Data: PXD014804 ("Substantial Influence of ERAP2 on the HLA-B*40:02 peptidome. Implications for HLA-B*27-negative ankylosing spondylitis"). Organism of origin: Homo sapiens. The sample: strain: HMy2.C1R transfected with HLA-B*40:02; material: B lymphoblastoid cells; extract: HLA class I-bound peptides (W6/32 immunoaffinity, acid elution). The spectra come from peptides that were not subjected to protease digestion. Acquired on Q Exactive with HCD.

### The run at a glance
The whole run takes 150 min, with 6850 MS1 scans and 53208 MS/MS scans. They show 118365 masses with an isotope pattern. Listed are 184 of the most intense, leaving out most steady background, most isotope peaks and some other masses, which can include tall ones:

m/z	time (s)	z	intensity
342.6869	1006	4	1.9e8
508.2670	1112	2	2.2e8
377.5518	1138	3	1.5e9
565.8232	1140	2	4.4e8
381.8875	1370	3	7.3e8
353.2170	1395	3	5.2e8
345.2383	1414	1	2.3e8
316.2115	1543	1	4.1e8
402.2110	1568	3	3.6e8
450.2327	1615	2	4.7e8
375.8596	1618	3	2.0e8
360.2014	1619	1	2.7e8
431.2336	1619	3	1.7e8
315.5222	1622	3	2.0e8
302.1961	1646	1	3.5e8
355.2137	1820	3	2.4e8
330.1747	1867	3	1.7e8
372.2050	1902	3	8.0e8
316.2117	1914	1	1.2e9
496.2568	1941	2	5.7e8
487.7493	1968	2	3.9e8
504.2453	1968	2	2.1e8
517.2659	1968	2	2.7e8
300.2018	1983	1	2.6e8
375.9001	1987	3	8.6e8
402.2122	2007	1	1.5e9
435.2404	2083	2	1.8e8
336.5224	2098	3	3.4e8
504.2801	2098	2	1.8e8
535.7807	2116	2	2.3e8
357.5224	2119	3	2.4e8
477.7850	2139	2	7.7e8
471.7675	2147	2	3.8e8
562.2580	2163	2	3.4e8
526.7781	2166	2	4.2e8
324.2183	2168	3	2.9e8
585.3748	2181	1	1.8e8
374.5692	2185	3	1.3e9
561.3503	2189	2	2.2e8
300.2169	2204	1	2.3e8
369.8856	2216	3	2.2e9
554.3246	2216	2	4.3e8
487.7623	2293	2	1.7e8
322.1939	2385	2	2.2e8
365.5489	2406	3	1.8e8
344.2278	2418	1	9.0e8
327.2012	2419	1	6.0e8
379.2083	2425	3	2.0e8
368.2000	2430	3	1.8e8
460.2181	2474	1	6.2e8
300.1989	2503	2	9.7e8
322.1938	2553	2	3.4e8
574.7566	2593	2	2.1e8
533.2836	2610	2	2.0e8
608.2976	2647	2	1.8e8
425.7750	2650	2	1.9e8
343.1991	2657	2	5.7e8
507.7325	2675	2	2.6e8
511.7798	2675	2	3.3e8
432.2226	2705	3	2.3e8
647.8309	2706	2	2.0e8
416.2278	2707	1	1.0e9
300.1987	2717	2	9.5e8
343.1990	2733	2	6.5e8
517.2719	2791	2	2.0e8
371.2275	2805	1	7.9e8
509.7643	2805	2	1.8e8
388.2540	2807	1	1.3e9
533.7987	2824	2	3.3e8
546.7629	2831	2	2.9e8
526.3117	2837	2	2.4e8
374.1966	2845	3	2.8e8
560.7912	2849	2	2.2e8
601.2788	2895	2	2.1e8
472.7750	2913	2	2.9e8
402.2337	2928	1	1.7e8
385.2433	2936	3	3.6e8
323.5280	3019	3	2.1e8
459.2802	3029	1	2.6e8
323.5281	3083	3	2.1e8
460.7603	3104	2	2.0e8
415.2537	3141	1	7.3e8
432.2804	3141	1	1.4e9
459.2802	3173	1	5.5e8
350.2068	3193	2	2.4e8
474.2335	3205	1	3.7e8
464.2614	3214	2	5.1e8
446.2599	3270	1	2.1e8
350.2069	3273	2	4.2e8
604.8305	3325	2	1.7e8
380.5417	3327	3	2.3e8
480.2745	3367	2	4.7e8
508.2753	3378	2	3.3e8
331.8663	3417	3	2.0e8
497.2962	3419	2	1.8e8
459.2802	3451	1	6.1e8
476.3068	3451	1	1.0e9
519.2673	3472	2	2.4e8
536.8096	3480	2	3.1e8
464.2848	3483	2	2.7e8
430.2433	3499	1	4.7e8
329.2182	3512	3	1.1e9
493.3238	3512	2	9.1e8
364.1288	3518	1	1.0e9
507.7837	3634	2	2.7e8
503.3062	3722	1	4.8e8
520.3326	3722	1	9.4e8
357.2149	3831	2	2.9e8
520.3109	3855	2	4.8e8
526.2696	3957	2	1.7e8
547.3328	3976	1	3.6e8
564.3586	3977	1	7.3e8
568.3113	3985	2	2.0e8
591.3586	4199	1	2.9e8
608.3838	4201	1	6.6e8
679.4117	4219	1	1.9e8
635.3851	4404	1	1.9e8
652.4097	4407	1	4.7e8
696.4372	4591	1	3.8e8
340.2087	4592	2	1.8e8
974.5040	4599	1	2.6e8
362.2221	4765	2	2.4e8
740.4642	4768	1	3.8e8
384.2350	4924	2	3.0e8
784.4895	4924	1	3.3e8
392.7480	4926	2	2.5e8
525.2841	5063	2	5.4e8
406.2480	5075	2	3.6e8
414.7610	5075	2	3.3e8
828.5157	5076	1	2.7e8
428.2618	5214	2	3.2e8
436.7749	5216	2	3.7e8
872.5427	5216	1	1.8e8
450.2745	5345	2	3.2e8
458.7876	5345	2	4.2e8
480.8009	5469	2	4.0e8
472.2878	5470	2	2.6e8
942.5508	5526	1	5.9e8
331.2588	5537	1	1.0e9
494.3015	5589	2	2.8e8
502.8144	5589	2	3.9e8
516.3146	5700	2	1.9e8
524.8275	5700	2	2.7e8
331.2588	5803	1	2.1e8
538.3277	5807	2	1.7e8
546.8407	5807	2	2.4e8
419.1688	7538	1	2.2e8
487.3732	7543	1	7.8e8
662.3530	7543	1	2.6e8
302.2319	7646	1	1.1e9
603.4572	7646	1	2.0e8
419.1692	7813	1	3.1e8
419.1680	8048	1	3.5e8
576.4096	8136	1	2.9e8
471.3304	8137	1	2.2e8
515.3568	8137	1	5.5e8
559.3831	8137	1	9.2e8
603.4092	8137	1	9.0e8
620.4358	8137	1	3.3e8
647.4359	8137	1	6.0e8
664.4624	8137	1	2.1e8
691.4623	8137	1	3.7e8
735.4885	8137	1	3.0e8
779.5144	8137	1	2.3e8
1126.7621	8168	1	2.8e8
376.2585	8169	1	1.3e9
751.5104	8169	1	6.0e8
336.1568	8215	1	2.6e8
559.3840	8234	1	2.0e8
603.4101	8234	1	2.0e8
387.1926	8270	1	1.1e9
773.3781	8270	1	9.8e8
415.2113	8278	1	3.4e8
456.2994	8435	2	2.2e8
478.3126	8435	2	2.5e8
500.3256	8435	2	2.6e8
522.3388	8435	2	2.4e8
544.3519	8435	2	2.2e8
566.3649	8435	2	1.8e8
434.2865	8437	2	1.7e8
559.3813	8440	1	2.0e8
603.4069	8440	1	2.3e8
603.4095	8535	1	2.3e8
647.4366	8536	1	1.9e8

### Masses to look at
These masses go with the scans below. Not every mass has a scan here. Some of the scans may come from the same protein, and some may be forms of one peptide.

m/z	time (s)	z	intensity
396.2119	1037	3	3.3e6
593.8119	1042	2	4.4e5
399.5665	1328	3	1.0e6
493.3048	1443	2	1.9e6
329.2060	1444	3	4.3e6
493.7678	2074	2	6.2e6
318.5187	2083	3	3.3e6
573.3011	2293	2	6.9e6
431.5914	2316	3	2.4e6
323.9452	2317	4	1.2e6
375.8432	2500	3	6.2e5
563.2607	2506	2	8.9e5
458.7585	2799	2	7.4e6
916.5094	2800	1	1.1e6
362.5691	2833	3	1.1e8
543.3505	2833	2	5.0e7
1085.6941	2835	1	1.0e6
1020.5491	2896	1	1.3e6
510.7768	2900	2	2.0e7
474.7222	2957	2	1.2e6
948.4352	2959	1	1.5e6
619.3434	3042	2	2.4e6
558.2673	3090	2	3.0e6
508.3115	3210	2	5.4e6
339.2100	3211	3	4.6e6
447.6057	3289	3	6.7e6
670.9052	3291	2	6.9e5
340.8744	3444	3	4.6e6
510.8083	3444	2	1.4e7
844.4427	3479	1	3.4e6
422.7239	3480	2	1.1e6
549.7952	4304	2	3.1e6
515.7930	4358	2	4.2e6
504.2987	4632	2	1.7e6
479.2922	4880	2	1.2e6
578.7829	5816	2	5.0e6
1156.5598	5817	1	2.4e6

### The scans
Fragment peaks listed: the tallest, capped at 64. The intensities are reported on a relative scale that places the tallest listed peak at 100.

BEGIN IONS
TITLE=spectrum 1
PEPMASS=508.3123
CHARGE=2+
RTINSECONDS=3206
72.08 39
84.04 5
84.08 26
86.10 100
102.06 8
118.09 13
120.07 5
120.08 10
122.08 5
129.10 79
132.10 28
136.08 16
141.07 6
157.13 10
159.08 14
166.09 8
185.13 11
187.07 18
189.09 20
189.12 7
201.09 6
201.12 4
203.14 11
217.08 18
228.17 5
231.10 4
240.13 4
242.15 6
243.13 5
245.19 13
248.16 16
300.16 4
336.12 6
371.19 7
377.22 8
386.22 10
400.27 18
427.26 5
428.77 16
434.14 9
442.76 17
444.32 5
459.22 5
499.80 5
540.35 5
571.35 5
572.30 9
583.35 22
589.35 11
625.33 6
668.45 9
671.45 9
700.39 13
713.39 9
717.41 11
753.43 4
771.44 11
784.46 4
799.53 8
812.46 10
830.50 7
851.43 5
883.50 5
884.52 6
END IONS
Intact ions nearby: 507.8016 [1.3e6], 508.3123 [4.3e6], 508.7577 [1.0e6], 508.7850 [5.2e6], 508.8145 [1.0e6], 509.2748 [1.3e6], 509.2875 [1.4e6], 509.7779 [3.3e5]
Peptide call: SEKNLKALL (confident)
Explained peaks: y1 at 132.10, y2 at 245.19, y4 at 444.32, y6 at 671.45, y7 at 799.53, y7^2 at 400.27, b2 at 217.08, b4 at 459.22, b5 at 572.30, b6 at 700.39, b7 at 771.44, b7^2 at 386.22, b8 at 884.52, b8^2 at 442.76, b7-H2O at 753.43, b7-H2O^2 at 377.22, a2 at 189.09, parent-NH3^2 at 499.80, int. NLKA at 427.26, immonium E-H2O at 84.04, immonium K-NH3 at 84.08, immonium L/I at 86.10, immonium E at 102.06
Likely interfering peptide: GEIQEIVKT, 2+, precursor 508.78. Ions: y1 at 120.07, b2 at 187.07, y2 at 248.16, b3 at 300.16, y5 at 589.35, y6 at 717.41, y7 at 830.50

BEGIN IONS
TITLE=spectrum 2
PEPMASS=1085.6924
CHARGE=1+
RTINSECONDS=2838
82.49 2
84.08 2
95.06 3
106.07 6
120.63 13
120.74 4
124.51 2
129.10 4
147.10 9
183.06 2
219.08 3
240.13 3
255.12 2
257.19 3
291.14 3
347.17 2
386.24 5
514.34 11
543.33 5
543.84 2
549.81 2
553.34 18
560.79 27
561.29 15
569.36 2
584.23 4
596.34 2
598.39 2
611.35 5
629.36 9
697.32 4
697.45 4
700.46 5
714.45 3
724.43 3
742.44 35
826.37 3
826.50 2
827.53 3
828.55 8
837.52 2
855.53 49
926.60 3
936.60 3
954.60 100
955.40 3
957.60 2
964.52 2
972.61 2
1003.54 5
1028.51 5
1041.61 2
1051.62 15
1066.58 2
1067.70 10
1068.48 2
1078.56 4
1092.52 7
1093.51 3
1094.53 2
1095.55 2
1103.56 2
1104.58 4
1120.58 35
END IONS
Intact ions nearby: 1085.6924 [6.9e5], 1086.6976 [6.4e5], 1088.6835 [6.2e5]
Peptide call: KEKKDILVL (confident)
Explained peaks: y6 at 700.46, y7 at 828.55, y8 at 957.60, b3 at 386.24, b5 at 629.36, b6 at 742.44, b7 at 855.53, b8 at 954.60, b5-H2O at 611.35, b6-H2O at 724.43, b7-H2O at 837.52, a6 at 714.45, a7 at 827.53, a8 at 926.60

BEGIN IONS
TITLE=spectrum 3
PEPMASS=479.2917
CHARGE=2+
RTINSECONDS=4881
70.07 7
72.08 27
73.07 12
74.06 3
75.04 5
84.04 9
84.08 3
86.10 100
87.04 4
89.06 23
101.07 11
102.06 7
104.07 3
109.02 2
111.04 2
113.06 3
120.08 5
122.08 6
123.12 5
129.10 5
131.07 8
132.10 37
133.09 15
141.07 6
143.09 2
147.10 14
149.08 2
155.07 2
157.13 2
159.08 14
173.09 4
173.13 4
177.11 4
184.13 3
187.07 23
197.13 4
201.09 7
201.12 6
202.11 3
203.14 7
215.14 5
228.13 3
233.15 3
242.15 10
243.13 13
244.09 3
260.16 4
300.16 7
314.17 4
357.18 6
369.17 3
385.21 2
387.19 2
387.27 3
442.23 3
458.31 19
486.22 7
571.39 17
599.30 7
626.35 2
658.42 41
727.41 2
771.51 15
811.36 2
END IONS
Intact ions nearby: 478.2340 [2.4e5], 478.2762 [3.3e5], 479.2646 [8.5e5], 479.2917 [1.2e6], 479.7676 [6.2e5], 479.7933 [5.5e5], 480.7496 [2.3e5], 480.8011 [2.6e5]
Peptide call: GELSLARVL (confident)
Explained peaks: y1 at 132.10, y3 at 387.27, y4 at 458.31, y5 at 571.39, y6 at 658.42, y7 at 771.51, b2 at 187.07, b3 at 300.16, b4 at 387.19, b7 at 727.41, b4-H2O at 369.17, a2 at 159.08, int. LS-CO at 173.13, int. LS at 201.12, int. EL-CO at 215.14, int. EL at 243.13, immonium V at 72.08, immonium E-H2O at 84.04, immonium L/I at 86.10, immonium E at 102.06

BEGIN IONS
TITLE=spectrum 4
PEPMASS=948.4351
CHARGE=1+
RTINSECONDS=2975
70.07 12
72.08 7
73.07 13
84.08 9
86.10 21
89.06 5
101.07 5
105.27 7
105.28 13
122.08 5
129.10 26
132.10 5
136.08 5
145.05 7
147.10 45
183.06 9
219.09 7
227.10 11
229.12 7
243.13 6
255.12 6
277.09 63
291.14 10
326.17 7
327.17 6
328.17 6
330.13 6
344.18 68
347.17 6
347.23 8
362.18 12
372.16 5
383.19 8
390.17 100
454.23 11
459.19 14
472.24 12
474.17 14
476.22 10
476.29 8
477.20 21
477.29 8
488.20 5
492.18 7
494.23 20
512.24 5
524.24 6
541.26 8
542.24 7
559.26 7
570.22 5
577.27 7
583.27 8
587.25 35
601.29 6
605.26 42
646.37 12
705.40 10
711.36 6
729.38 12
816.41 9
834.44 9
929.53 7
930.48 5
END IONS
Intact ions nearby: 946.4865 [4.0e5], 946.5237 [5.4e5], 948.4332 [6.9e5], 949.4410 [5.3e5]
Peptide call: M[+15.9949]ELSQPEV (confident)
Explained peaks: y3 at 344.18, y4 at 472.24, b2 at 277.09, b3 at 390.17, b4 at 477.20, b5 at 605.26, y2-H2O at 229.12, y3-H2O at 326.17, y4-H2O at 454.23, y5-NH3 at 542.24, b4-H2O at 459.19, b5-H2O at 587.25, a3 at 362.18, int. PE at 227.10, int. EL at 243.13, immonium P at 70.07, immonium V at 72.08, immonium L/I at 86.10, immonium Q at 101.07

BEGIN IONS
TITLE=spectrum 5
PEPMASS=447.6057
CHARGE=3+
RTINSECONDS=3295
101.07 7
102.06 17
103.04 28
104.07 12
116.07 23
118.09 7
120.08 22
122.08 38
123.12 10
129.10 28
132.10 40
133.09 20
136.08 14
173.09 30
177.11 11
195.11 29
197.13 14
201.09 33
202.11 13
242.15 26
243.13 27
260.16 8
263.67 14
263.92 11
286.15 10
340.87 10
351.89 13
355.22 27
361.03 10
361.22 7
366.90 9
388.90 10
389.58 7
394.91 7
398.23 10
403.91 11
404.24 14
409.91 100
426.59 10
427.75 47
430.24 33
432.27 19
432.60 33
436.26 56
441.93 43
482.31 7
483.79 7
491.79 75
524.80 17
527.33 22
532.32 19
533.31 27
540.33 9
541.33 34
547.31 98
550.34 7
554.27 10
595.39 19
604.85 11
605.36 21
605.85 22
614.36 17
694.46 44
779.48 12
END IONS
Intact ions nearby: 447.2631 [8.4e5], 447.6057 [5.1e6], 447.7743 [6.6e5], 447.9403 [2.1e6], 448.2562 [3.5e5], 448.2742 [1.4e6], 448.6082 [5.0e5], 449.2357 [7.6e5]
Peptide call: RERELLGKVQL (confident)
Explained peaks: y1 at 132.10, y2 at 260.16, b2 at 286.15, b7^2 at 427.75, b8^2 at 491.79, b9^2 at 541.33, b10^2 at 605.36, y2-H2O at 242.15, y2-NH3 at 243.13, b4-NH3 at 554.27, b9-H2O^2 at 532.32, parent-NH3^3 at 441.93, immonium Q at 101.07, immonium E at 102.06, b10^2 M+1 at 605.85

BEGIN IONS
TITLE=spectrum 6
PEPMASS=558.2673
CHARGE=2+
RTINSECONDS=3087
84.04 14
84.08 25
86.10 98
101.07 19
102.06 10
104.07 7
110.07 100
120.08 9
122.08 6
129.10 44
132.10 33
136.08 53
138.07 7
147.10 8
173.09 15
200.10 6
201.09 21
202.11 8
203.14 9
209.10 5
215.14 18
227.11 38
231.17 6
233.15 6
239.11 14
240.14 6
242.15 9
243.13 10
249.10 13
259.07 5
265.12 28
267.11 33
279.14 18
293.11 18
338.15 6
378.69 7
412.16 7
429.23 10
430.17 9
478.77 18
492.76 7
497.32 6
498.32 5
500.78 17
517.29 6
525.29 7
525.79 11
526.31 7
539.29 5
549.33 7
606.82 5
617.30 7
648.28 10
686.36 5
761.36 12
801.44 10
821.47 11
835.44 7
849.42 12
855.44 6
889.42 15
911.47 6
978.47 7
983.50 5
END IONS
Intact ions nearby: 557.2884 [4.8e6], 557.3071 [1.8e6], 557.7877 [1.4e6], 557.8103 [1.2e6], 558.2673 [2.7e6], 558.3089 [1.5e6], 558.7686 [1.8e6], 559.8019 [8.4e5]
Peptide call: HEYFALQHA (confident)
Explained peaks: y2 at 227.11, y5 at 539.29, y6 at 686.36, y7 at 849.42, y8 at 978.47, b2 at 267.11, b3 at 430.17, b5 at 648.28, b6 at 761.36, b7 at 889.42, y2-H2O at 209.10, y3-NH3 at 338.15, b2-H2O at 249.10, b3-H2O at 412.16, a2 at 239.11, int. LQ at 242.15, int. EY-CO at 265.12, int. EY at 293.11, immonium E-H2O at 84.04, immonium L/I at 86.10, immonium Q at 101.07, immonium E at 102.06, immonium H at 110.07, immonium F at 120.08, immonium Y at 136.08

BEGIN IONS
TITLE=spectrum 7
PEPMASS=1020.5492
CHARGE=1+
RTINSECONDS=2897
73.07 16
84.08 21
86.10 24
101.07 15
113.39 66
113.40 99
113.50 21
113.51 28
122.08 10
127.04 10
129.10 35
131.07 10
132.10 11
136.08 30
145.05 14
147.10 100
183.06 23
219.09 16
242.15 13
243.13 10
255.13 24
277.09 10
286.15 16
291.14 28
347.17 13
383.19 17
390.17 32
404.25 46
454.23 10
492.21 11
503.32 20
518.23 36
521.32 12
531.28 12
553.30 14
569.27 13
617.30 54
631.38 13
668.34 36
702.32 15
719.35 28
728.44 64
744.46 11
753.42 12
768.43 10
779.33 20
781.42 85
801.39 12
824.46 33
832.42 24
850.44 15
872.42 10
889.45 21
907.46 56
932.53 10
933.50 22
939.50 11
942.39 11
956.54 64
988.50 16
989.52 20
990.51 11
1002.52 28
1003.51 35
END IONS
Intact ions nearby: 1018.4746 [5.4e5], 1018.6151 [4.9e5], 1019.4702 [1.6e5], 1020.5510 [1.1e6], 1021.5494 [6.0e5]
Peptide call: YEQAARVAI (confident)
Explained peaks: y1 at 132.10, y7 at 728.44, b4 at 492.21, b6 at 719.35, b8 at 889.45, b6-NH3 at 702.32, b7-NH3 at 801.39, b8-NH3 at 872.42, immonium L/I at 86.10, immonium Q at 101.07, immonium Y at 136.08

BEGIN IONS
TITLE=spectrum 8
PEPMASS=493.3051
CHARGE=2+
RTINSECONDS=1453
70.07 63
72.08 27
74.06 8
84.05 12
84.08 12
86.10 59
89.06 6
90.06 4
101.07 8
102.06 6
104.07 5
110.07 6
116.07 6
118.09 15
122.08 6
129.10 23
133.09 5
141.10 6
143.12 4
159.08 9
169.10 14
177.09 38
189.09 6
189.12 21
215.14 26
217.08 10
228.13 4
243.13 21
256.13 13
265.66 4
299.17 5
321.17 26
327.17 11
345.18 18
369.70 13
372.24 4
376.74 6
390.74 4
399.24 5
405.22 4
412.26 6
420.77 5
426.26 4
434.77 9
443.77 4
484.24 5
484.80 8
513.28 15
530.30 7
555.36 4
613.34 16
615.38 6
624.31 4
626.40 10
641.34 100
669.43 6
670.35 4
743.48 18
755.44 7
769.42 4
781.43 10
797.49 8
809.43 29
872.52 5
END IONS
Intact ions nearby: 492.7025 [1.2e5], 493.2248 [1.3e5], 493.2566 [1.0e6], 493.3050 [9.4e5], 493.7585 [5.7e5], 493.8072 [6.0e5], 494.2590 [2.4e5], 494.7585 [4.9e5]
Peptide call: LEKKAVQAV (confident)
Explained peaks: y1 at 118.09, y2 at 189.12, y6 at 615.38, y7 at 743.48, y7^2 at 372.24, y8 at 872.52, b2 at 243.13, b6 at 669.43, b7 at 797.49, b8^2 at 434.77, y3-H2O at 299.17, b7-NH3^2 at 390.74, b8-NH3^2 at 426.26, a2 at 215.14, parent-NH3^2 at 484.80, immonium V at 72.08, immonium E-H2O at 84.05, immonium K-NH3 at 84.08, immonium L/I at 86.10, immonium Q at 101.07, immonium E at 102.06

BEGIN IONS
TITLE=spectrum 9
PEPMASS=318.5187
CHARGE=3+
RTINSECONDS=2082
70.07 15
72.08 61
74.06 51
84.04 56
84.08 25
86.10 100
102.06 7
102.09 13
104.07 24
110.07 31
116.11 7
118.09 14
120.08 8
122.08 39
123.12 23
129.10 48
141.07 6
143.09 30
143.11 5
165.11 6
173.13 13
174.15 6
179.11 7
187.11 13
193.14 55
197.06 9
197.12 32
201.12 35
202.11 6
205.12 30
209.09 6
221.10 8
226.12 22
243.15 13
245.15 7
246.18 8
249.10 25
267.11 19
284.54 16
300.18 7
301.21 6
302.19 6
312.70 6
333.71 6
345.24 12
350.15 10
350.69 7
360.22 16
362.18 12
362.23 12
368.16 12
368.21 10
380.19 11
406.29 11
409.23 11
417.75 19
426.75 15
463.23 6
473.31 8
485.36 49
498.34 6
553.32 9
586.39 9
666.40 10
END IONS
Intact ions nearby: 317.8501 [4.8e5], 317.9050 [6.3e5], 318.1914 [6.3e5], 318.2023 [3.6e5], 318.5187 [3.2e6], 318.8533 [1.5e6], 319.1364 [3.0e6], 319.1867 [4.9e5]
Peptide call: TEHLINKV (confident)
Explained peaks: y1 at 118.09, y2 at 246.18, y3 at 360.22, y4 at 473.31, y5 at 586.39, y6^2 at 362.23, y7^2 at 426.75, b3 at 368.16, y7-H2O^2 at 417.75, b3-H2O at 350.15, b4-H2O at 463.23, a1 at 74.06, int. EHL-H2O at 362.18, int. EHL at 380.19, immonium V at 72.08, immonium E-H2O at 84.04, immonium K-NH3 at 84.08, immonium L/I at 86.10, immonium E at 102.06, immonium H at 110.07

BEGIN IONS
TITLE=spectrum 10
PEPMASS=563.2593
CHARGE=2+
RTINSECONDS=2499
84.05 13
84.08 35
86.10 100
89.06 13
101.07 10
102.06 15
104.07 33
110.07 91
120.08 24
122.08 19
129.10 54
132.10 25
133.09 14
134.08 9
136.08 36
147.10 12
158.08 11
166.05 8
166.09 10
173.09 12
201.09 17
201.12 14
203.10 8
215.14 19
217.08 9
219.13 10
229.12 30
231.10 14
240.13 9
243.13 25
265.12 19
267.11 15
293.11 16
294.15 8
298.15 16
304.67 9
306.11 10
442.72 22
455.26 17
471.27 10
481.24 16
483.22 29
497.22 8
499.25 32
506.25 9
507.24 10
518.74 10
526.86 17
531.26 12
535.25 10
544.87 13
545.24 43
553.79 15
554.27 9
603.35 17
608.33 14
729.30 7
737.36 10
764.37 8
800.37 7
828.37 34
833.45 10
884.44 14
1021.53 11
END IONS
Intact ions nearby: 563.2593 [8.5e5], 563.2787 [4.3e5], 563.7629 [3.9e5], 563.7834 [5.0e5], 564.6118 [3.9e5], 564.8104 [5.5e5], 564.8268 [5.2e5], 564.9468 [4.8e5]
Peptide call: HEM[+15.9949]FPAVHAA (confident)
Explained peaks: y3 at 298.15, b2 at 267.11, b6 at 729.30, b7 at 828.37, b8^2 at 483.22, b9^2 at 518.74, b7-CH4SO at 764.37, a7 at 800.37, parent-CH4SO^2 at 531.26, immonium E-H2O at 84.05, immonium E at 102.06, immonium H at 110.07, immonium F at 120.08

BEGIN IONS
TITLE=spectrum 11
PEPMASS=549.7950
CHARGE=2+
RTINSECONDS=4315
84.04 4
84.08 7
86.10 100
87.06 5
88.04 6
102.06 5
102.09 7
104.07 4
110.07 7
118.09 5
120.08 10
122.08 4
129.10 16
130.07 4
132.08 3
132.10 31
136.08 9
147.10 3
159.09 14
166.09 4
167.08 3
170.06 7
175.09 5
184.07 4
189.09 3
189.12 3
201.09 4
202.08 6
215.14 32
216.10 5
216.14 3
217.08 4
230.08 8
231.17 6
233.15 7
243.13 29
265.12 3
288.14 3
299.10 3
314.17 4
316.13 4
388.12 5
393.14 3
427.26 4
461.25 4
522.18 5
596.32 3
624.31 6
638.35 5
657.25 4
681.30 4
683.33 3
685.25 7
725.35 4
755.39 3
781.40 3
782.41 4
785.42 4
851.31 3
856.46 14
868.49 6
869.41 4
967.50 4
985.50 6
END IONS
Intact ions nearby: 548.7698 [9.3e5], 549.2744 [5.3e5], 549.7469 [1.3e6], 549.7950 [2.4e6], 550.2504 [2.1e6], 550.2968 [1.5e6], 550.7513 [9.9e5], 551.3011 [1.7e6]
Peptide call: IEAFKNYTL (confident)
Explained peaks: y1 at 132.10, y2 at 233.15, y5 at 638.35, y6 at 785.42, y7 at 856.46, y8 at 985.50, b2 at 243.13, b3 at 314.17, b8 at 967.50, a2 at 215.14, int. EA at 201.09, int. YT at 265.12, int. AFKN at 461.25, immonium E-H2O at 84.04, immonium K-NH3 at 84.08, immonium L/I at 86.10, immonium N at 87.06, immonium E at 102.06, immonium F at 120.08, immonium Y at 136.08

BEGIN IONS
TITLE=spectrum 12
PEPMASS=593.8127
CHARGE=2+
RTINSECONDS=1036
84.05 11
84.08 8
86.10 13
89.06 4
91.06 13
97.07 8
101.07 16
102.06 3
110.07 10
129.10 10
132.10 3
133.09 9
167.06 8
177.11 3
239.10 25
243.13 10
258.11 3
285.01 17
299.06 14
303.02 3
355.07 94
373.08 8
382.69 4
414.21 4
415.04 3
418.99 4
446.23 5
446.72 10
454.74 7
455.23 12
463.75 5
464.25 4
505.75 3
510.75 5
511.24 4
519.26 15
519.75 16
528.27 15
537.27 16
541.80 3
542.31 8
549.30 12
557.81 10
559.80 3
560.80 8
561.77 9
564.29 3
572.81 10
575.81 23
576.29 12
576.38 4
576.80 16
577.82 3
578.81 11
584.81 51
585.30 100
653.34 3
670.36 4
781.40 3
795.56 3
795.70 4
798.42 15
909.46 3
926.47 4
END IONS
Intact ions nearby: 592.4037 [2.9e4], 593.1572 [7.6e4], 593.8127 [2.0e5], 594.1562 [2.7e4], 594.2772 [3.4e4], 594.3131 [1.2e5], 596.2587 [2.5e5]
Peptide call: QERKQQQEL (confident)
Explained peaks: y1 at 132.10, b2 at 258.11, b3 at 414.21, b4 at 542.31, b5 at 670.36, b6 at 798.42, b7 at 926.47, b7^2 at 463.75, b8^2 at 528.27, y2-H2O at 243.13, b5-NH3 at 653.34, b6-NH3 at 781.40, b7-NH3 at 909.46, b7-H2O^2 at 454.74, b7-NH3^2 at 455.23, b8-H2O^2 at 519.26, b8-NH3^2 at 519.75, a1 at 101.07, parent-H2O^2 at 584.81, parent-NH3^2 at 585.30, immonium E-H2O at 84.05, immonium K-NH3 at 84.08, immonium L/I at 86.10, immonium E at 102.06

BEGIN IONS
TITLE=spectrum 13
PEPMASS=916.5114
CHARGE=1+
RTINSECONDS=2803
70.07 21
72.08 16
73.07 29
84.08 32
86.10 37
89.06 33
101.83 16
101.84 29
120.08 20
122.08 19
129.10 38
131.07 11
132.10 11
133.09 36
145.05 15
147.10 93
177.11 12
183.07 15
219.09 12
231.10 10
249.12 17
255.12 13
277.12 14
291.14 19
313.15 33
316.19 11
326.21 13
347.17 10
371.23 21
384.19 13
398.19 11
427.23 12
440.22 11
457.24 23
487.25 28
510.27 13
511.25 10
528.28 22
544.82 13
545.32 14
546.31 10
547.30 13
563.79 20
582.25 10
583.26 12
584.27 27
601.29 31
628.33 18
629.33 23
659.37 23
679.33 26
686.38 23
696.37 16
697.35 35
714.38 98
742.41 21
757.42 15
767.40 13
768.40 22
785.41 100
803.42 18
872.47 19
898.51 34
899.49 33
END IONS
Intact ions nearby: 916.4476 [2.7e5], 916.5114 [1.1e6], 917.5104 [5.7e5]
Peptide call: KETGANLAI (confident)
Explained peaks: y1 at 132.10, y7 at 659.37, b5 at 487.25, b6 at 601.29, b7 at 714.38, b8 at 785.41, b6-NH3 at 584.27, b7-H2O at 696.37, b7-NH3 at 697.35, b8-H2O at 767.40, b8-NH3 at 768.40, a7 at 686.38, a8 at 757.42, parent-H2O at 898.51, parent-NH3 at 899.49, immonium K-NH3 at 84.08, immonium L/I at 86.10

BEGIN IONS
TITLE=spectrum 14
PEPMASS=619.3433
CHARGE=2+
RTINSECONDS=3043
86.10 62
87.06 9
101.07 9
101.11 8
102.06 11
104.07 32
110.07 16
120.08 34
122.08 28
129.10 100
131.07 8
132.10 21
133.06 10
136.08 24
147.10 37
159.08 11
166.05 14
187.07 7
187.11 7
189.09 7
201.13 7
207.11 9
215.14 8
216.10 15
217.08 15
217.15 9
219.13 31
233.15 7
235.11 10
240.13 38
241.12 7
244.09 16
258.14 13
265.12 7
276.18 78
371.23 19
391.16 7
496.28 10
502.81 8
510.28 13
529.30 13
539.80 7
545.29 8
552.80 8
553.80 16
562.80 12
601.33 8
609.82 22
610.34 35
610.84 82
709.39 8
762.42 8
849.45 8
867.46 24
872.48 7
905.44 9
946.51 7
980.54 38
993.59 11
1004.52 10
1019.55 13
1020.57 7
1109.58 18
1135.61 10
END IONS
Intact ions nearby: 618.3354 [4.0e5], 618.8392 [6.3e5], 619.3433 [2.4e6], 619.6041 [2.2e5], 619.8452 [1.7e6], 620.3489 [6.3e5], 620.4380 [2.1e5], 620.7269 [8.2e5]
Peptide call: KEIGTKQSFSL (confident)
Explained peaks: y1 at 132.10, y2 at 219.13, y6 at 709.39, y8 at 867.46, y9 at 980.54, y10 at 1109.58, b2 at 258.14, b3 at 371.23, b5 at 529.30, b8 at 872.48, b9 at 1019.55, b9^2 at 510.28, b10^2 at 553.80, y2-H2O at 201.13, y8-H2O at 849.45, b2-H2O at 240.13, b2-NH3 at 241.12, b10-NH3^2 at 545.29, a1 at 101.11, parent-H2O^2 at 610.34, int. GT at 159.08, int. SF-CO at 207.11, int. QS at 216.10, int. SF at 235.11, immonium L/I at 86.10, immonium Q at 101.07, immonium E at 102.06, immonium F at 120.08

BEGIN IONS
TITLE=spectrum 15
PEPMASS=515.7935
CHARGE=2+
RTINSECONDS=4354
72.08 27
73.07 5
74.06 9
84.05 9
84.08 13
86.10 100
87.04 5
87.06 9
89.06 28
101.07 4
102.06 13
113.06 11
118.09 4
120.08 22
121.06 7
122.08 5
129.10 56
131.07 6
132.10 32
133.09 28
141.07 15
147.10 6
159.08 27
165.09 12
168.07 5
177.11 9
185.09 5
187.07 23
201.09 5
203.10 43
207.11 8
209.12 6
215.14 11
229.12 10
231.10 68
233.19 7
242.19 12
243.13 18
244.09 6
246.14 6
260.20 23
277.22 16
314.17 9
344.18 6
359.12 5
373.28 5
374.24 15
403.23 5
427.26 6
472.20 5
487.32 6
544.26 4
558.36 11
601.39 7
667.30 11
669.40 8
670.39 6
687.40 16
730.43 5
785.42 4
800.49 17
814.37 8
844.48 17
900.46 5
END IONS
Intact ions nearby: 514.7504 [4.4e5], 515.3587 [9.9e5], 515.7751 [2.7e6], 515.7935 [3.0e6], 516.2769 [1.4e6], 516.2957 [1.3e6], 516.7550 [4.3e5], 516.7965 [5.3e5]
Peptide call: TEIEALKNL (fairly confident)
Explained peaks: y1 at 132.10, y2 at 246.14, y3 at 374.24, y4 at 487.32, y5 at 558.36, y6 at 687.40, y7 at 800.49, b2 at 231.10, b3 at 344.18, b5 at 544.26, y2-NH3 at 229.12, y6-H2O at 669.40, a1 at 74.06, a2 at 203.10, int. IEA at 314.17, int. IEAL at 427.26, immonium E-H2O at 84.05, immonium K-NH3 at 84.08, immonium L/I at 86.10, immonium N at 87.06, immonium E at 102.06

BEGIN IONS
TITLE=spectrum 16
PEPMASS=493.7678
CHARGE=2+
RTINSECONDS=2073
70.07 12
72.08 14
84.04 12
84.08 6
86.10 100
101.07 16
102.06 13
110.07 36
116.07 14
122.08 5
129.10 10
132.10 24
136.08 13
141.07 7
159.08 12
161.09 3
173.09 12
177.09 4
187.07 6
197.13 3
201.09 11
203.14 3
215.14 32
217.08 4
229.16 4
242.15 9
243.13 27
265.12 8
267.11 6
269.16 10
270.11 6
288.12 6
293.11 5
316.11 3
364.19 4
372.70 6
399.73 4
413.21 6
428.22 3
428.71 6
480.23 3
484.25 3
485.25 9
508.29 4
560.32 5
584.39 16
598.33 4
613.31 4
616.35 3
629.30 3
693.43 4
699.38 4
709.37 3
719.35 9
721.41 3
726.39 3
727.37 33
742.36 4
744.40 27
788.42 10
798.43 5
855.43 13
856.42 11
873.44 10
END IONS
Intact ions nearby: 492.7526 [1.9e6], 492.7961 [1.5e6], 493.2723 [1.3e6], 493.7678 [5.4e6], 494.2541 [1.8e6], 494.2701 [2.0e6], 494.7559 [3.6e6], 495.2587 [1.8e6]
Peptide call: LEQRAEQL (confident)
Explained peaks: y1 at 132.10, y5 at 616.35, y6 at 744.40, y6^2 at 372.70, y7 at 873.44, b2 at 243.13, b5 at 598.33, b6 at 727.37, b6^2 at 364.19, b7 at 855.43, b7^2 at 428.22, y2-H2O at 242.15, y6-H2O at 726.39, y7-NH3 at 856.42, y7-NH3^2 at 428.71, b6-H2O at 709.37, a2 at 215.14, a6 at 699.38, parent-NH3^2 at 485.25, int. AE-CO at 173.09, int. AE at 201.09, immonium E-H2O at 84.04, immonium L/I at 86.10, immonium Q at 101.07, immonium E at 102.06

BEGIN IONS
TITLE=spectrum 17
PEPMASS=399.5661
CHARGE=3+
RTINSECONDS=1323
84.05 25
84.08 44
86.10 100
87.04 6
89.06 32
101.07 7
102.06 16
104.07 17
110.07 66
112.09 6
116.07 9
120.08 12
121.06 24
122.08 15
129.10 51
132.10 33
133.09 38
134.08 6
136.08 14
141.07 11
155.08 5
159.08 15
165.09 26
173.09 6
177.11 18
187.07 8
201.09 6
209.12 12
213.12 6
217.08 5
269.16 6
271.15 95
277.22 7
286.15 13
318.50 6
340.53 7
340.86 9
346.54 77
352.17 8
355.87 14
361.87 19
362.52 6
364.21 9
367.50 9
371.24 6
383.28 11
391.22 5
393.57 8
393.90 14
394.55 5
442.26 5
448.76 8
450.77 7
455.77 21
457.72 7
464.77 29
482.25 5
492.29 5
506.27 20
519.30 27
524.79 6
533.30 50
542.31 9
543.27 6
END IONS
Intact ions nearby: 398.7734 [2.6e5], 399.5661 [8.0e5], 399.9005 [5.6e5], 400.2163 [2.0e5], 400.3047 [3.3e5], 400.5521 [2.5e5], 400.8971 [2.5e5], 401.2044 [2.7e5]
Peptide call: REKRSLASHL (leaning)
Explained peaks: y1 at 132.10, y2 at 269.16, b2 at 286.15, b8^2 at 464.77, b9^2 at 533.30, b8-H2O^2 at 455.77, immonium E-H2O at 84.05, immonium K-NH3 at 84.08, immonium L/I at 86.10, immonium E at 102.06, immonium H at 110.07, immonium R-NH3 at 112.09

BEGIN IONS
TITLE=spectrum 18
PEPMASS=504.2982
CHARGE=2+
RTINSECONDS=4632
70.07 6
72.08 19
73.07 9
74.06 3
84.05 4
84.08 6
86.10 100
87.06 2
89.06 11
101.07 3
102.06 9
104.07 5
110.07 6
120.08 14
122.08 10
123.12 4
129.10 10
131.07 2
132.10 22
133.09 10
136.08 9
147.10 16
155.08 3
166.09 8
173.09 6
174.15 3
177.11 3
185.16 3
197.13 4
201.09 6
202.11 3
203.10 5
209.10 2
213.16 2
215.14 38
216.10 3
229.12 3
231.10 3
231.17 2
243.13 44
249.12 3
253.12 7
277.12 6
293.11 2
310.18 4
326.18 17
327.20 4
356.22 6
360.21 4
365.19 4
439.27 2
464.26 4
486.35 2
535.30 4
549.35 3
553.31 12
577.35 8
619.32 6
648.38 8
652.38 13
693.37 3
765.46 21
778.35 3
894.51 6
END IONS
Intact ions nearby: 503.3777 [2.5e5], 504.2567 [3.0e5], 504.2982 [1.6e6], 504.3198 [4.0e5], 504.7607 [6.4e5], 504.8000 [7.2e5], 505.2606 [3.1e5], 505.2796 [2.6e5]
Peptide call: LELVNIHAV (confident)
Explained peaks: y3 at 326.18, y4 at 439.27, y5 at 553.31, y6 at 652.38, y7 at 765.46, y8 at 894.51, b2 at 243.13, b3 at 356.22, a2 at 215.14, int. LV-CO at 185.16, int. HA at 209.10, int. LV at 213.16, int. LVN at 327.20, int. NIH at 365.19, int. VNIH at 464.26, immonium V at 72.08, immonium E-H2O at 84.05, immonium L/I at 86.10, immonium N at 87.06, immonium E at 102.06, immonium H at 110.07

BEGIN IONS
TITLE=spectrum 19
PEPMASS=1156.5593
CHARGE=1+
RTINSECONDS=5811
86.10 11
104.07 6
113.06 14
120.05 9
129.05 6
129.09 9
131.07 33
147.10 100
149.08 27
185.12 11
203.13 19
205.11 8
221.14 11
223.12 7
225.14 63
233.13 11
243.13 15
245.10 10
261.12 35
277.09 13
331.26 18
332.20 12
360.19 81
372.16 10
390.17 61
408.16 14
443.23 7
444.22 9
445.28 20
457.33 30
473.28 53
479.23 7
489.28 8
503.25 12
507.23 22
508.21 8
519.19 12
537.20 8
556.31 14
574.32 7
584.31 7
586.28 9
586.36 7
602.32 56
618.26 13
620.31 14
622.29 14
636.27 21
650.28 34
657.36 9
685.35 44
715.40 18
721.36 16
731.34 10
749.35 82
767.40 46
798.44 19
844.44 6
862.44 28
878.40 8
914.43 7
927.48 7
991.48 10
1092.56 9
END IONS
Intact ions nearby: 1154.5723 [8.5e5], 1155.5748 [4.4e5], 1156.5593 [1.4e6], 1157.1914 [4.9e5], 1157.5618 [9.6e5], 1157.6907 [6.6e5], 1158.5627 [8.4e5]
Peptide call: IEM[+15.9949]PYVIEF (confident)
Explained peaks: y6 at 767.40, y7 at 914.43, b2 at 243.13, b3 at 390.17, b5 at 650.28, b6 at 749.35, b7 at 862.44, b8 at 991.48, b5-CH4SO at 586.28, b6-CH4SO at 685.35, b6-H2O at 731.34, b7-CH4SO at 798.44, b8-CH4SO at 927.48, a5 at 622.29, a6 at 721.36, parent-CH4SO at 1092.56, int. PYV at 360.19, int. M[+15.9949]PY at 408.16, int. PYVI at 473.28, int. M[+15.9949]PYV at 507.23, int. EM[+15.9949]PY at 537.20, int. PYVIE at 602.32, immonium L/I at 86.10

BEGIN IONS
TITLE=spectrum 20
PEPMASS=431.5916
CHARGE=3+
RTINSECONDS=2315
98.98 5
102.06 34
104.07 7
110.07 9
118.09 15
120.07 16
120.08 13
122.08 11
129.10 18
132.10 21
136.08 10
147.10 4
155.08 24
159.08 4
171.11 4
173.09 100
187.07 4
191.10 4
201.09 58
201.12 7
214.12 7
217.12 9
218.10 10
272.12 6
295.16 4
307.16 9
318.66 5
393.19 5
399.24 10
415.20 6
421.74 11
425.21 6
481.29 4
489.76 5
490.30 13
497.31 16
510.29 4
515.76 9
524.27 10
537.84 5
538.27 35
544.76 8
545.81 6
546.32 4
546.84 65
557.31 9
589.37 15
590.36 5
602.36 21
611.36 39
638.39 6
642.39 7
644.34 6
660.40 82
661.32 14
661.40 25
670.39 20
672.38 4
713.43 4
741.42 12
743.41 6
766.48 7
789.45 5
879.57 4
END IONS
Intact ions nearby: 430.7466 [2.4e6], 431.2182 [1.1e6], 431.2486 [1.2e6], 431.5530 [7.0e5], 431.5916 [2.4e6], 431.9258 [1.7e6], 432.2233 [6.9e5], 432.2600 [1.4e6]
Peptide call: AEVNLKKKSYL (confident)
Explained peaks: y1 at 132.10, y2 at 295.16, y4 at 510.29, y5 at 638.39, y6 at 766.48, y7 at 879.57, y8^2 at 497.31, y9^2 at 546.84, y10^2 at 611.36, b2 at 201.09, y9-H2O^2 at 537.84, y10-H2O^2 at 602.36, a2 at 173.09, immonium E at 102.06, immonium Y at 136.08
Likely interfering peptide: AEAVRTTL, 2+, precursor 430.75. Ions: b3 at 272.12, y5 at 589.37, y6 at 660.40, y7 at 789.45

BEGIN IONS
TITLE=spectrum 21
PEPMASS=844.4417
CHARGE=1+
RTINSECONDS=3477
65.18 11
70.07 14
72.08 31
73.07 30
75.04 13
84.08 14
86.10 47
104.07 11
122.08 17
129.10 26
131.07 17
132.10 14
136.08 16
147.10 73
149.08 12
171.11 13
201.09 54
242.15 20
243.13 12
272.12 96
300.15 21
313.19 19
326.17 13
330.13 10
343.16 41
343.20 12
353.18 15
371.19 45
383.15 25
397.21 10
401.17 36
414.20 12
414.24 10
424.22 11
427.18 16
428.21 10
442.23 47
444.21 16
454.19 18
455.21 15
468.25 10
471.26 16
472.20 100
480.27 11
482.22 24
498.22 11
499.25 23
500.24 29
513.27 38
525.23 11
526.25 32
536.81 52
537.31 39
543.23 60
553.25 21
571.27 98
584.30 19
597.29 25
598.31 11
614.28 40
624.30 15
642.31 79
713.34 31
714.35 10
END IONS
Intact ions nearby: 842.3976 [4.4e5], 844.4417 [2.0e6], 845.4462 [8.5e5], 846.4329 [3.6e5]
Peptide call: AEAEAVAAL (confident)
Explained peaks: y1 at 132.10, b2 at 201.09, b3 at 272.12, b4 at 401.17, b5 at 472.20, b6 at 571.27, b7 at 642.31, b4-H2O at 383.15, b5-H2O at 454.19, b7-H2O at 624.30, a5 at 444.21, int. AVA at 242.15, int. EAV at 300.15, int. AVAA at 313.19, int. EAE at 330.13, int. AEAV at 371.19, immonium V at 72.08, immonium L/I at 86.10

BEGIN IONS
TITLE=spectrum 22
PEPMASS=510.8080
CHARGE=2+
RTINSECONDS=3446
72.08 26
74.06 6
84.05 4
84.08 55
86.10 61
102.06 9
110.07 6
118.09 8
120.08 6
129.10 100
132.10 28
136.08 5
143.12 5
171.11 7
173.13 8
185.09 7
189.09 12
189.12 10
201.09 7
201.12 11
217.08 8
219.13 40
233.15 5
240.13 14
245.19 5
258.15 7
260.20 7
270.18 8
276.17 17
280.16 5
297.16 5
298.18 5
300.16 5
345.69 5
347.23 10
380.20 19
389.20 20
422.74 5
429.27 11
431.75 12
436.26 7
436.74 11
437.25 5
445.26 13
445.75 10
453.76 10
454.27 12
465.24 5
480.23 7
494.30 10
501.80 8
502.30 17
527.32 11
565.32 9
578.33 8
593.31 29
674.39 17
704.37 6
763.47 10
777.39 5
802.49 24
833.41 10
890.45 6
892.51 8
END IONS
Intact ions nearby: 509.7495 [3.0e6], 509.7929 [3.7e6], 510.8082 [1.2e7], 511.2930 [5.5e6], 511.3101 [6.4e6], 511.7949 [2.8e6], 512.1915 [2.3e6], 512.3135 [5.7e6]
Peptide call: KEGIVFKSL (confident)
Explained peaks: y1 at 132.10, y2 at 219.13, y3 at 347.23, y4 at 494.30, y7 at 763.47, y8 at 892.51, b2 at 258.15, b5 at 527.32, b6 at 674.39, b7 at 802.49, b8^2 at 445.26, y2-H2O at 201.12, b2-H2O at 240.13, b8-H2O^2 at 436.26, b8-NH3^2 at 436.74, parent-NH3^2 at 502.30, int. GI-CO at 143.12, int. GI at 171.11, int. GIV at 270.18, int. FK at 276.17, int. EGI at 300.16, immonium V at 72.08, immonium E-H2O at 84.05, immonium K-NH3 at 84.08, immonium L/I at 86.10, immonium E at 102.06, immonium F at 120.08

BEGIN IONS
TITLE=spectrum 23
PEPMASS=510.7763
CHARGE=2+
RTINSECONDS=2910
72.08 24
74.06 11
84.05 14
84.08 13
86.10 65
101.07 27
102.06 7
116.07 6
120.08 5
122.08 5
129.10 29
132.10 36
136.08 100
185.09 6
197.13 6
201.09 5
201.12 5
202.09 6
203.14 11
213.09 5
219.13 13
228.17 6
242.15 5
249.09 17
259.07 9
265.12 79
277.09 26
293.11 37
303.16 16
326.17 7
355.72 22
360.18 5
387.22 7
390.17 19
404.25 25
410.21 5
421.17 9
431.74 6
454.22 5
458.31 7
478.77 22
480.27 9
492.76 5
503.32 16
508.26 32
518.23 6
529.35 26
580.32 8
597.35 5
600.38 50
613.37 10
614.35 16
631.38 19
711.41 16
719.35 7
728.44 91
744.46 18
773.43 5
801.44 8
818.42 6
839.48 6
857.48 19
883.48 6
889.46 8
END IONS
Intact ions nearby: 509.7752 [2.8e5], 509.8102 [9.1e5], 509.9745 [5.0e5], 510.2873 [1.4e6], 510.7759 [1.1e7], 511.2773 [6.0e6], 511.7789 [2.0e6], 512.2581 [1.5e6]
The same neutral mass as scan 7, in a different charge state and at about the same time. Recurring here: scan 7's b6, b8, y1 and y7.
Peptide call: YEQAARVAI (confident)
Explained peaks: y1 at 132.10, y2 at 203.14, y4 at 458.31, y5 at 529.35, y6 at 600.38, y7 at 728.44, y8 at 857.48, b2 at 293.11, b3 at 421.17, b6 at 719.35, b6^2 at 360.18, b7 at 818.42, b8 at 889.46, y7-NH3 at 711.41, y8-H2O at 839.48, a2 at 265.12, immonium V at 72.08, immonium E-H2O at 84.05, immonium L/I at 86.10, immonium Q at 101.07, immonium E at 102.06, immonium Y at 136.08

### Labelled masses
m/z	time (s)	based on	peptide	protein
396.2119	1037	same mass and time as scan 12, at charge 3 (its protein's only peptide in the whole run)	QERKQQQEL	RRP36 (rests on one peptide)
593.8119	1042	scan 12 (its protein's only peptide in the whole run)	QERKQQQEL	RRP36 (rests on one peptide)
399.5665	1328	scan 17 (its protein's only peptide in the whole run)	REKRSLASHL (uncertain)	GTF3A, if the peptide is right (rests on one peptide)
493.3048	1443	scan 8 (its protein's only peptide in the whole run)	LEKKAVQAV	ZNF622 (rests on one peptide)
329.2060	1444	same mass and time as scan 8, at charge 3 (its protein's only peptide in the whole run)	LEKKAVQAV	ZNF622 (rests on one peptide)
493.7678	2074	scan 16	LEQRAEQL	XAB2
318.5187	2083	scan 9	TEHLINKV	CUL3
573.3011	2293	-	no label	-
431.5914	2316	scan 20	AEVNLKKKSYL	EXOSC8
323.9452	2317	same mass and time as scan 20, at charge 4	AEVNLKKKSYL	EXOSC8
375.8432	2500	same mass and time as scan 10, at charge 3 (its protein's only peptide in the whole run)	HEM[+15.9949]FPAVHAA	TTC33 (rests on one peptide)
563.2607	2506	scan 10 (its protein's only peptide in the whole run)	HEM[+15.9949]FPAVHAA	TTC33 (rests on one peptide)
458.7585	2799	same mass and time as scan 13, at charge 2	KETGANLAI	CCT5
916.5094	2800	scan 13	KETGANLAI	CCT5
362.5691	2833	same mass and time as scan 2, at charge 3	KEKKDILVL	LIX1L
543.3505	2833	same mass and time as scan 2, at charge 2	KEKKDILVL	LIX1L
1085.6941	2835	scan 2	KEKKDILVL	LIX1L
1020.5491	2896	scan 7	YEQAARVAI	CCT5
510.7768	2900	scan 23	YEQAARVAI	CCT5
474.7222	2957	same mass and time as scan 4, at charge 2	M[+15.9949]ELSQPEV	PARP4
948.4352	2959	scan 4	M[+15.9949]ELSQPEV	PARP4
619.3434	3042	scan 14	KEIGTKQSFSL	PARP4
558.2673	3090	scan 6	HEYFALQHA	ELMO1
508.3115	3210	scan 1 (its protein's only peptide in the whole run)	SEKNLKALL	MSL3 (rests on one peptide)
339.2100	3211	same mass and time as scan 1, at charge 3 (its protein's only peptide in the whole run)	SEKNLKALL	MSL3 (rests on one peptide)
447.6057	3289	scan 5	RERELLGKVQL	ESYT1
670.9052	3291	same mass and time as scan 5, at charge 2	RERELLGKVQL	ESYT1
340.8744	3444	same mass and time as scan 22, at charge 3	KEGIVFKSL	PARP4
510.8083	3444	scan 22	KEGIVFKSL	PARP4
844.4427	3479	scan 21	AEAEAVAAL	AEBP2
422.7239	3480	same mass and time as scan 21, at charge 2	AEAEAVAAL	AEBP2
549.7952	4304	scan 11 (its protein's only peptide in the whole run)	IEAFKNYTL	DLAT (rests on one peptide)
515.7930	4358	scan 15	TEIEALKNL	MELK
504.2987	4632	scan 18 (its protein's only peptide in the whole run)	LELVNIHAV	ERMARD (rests on one peptide)
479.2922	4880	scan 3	GELSLARVL	RAPGEF1
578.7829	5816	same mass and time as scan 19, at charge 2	IEM[+15.9949]PYVIEF	PARP4
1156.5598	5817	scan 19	IEM[+15.9949]PYVIEF	PARP4

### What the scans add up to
- Scans 4, 14, 19 and 22: 4 peptides of Protein mono-ADP-ribosyltransferase PARP4 (PARP4, Q9UKK3). These scans cover residues 775-785, 789-797, 1250-1257 and 1642-1650 of its 1724 residues.
- Scans 7, 13 and 23: 2 peptides of T-complex protein 1 subunit epsilon (CCT5, P48643). These scans cover residues 137-145 and 293-301 of its 541 residues.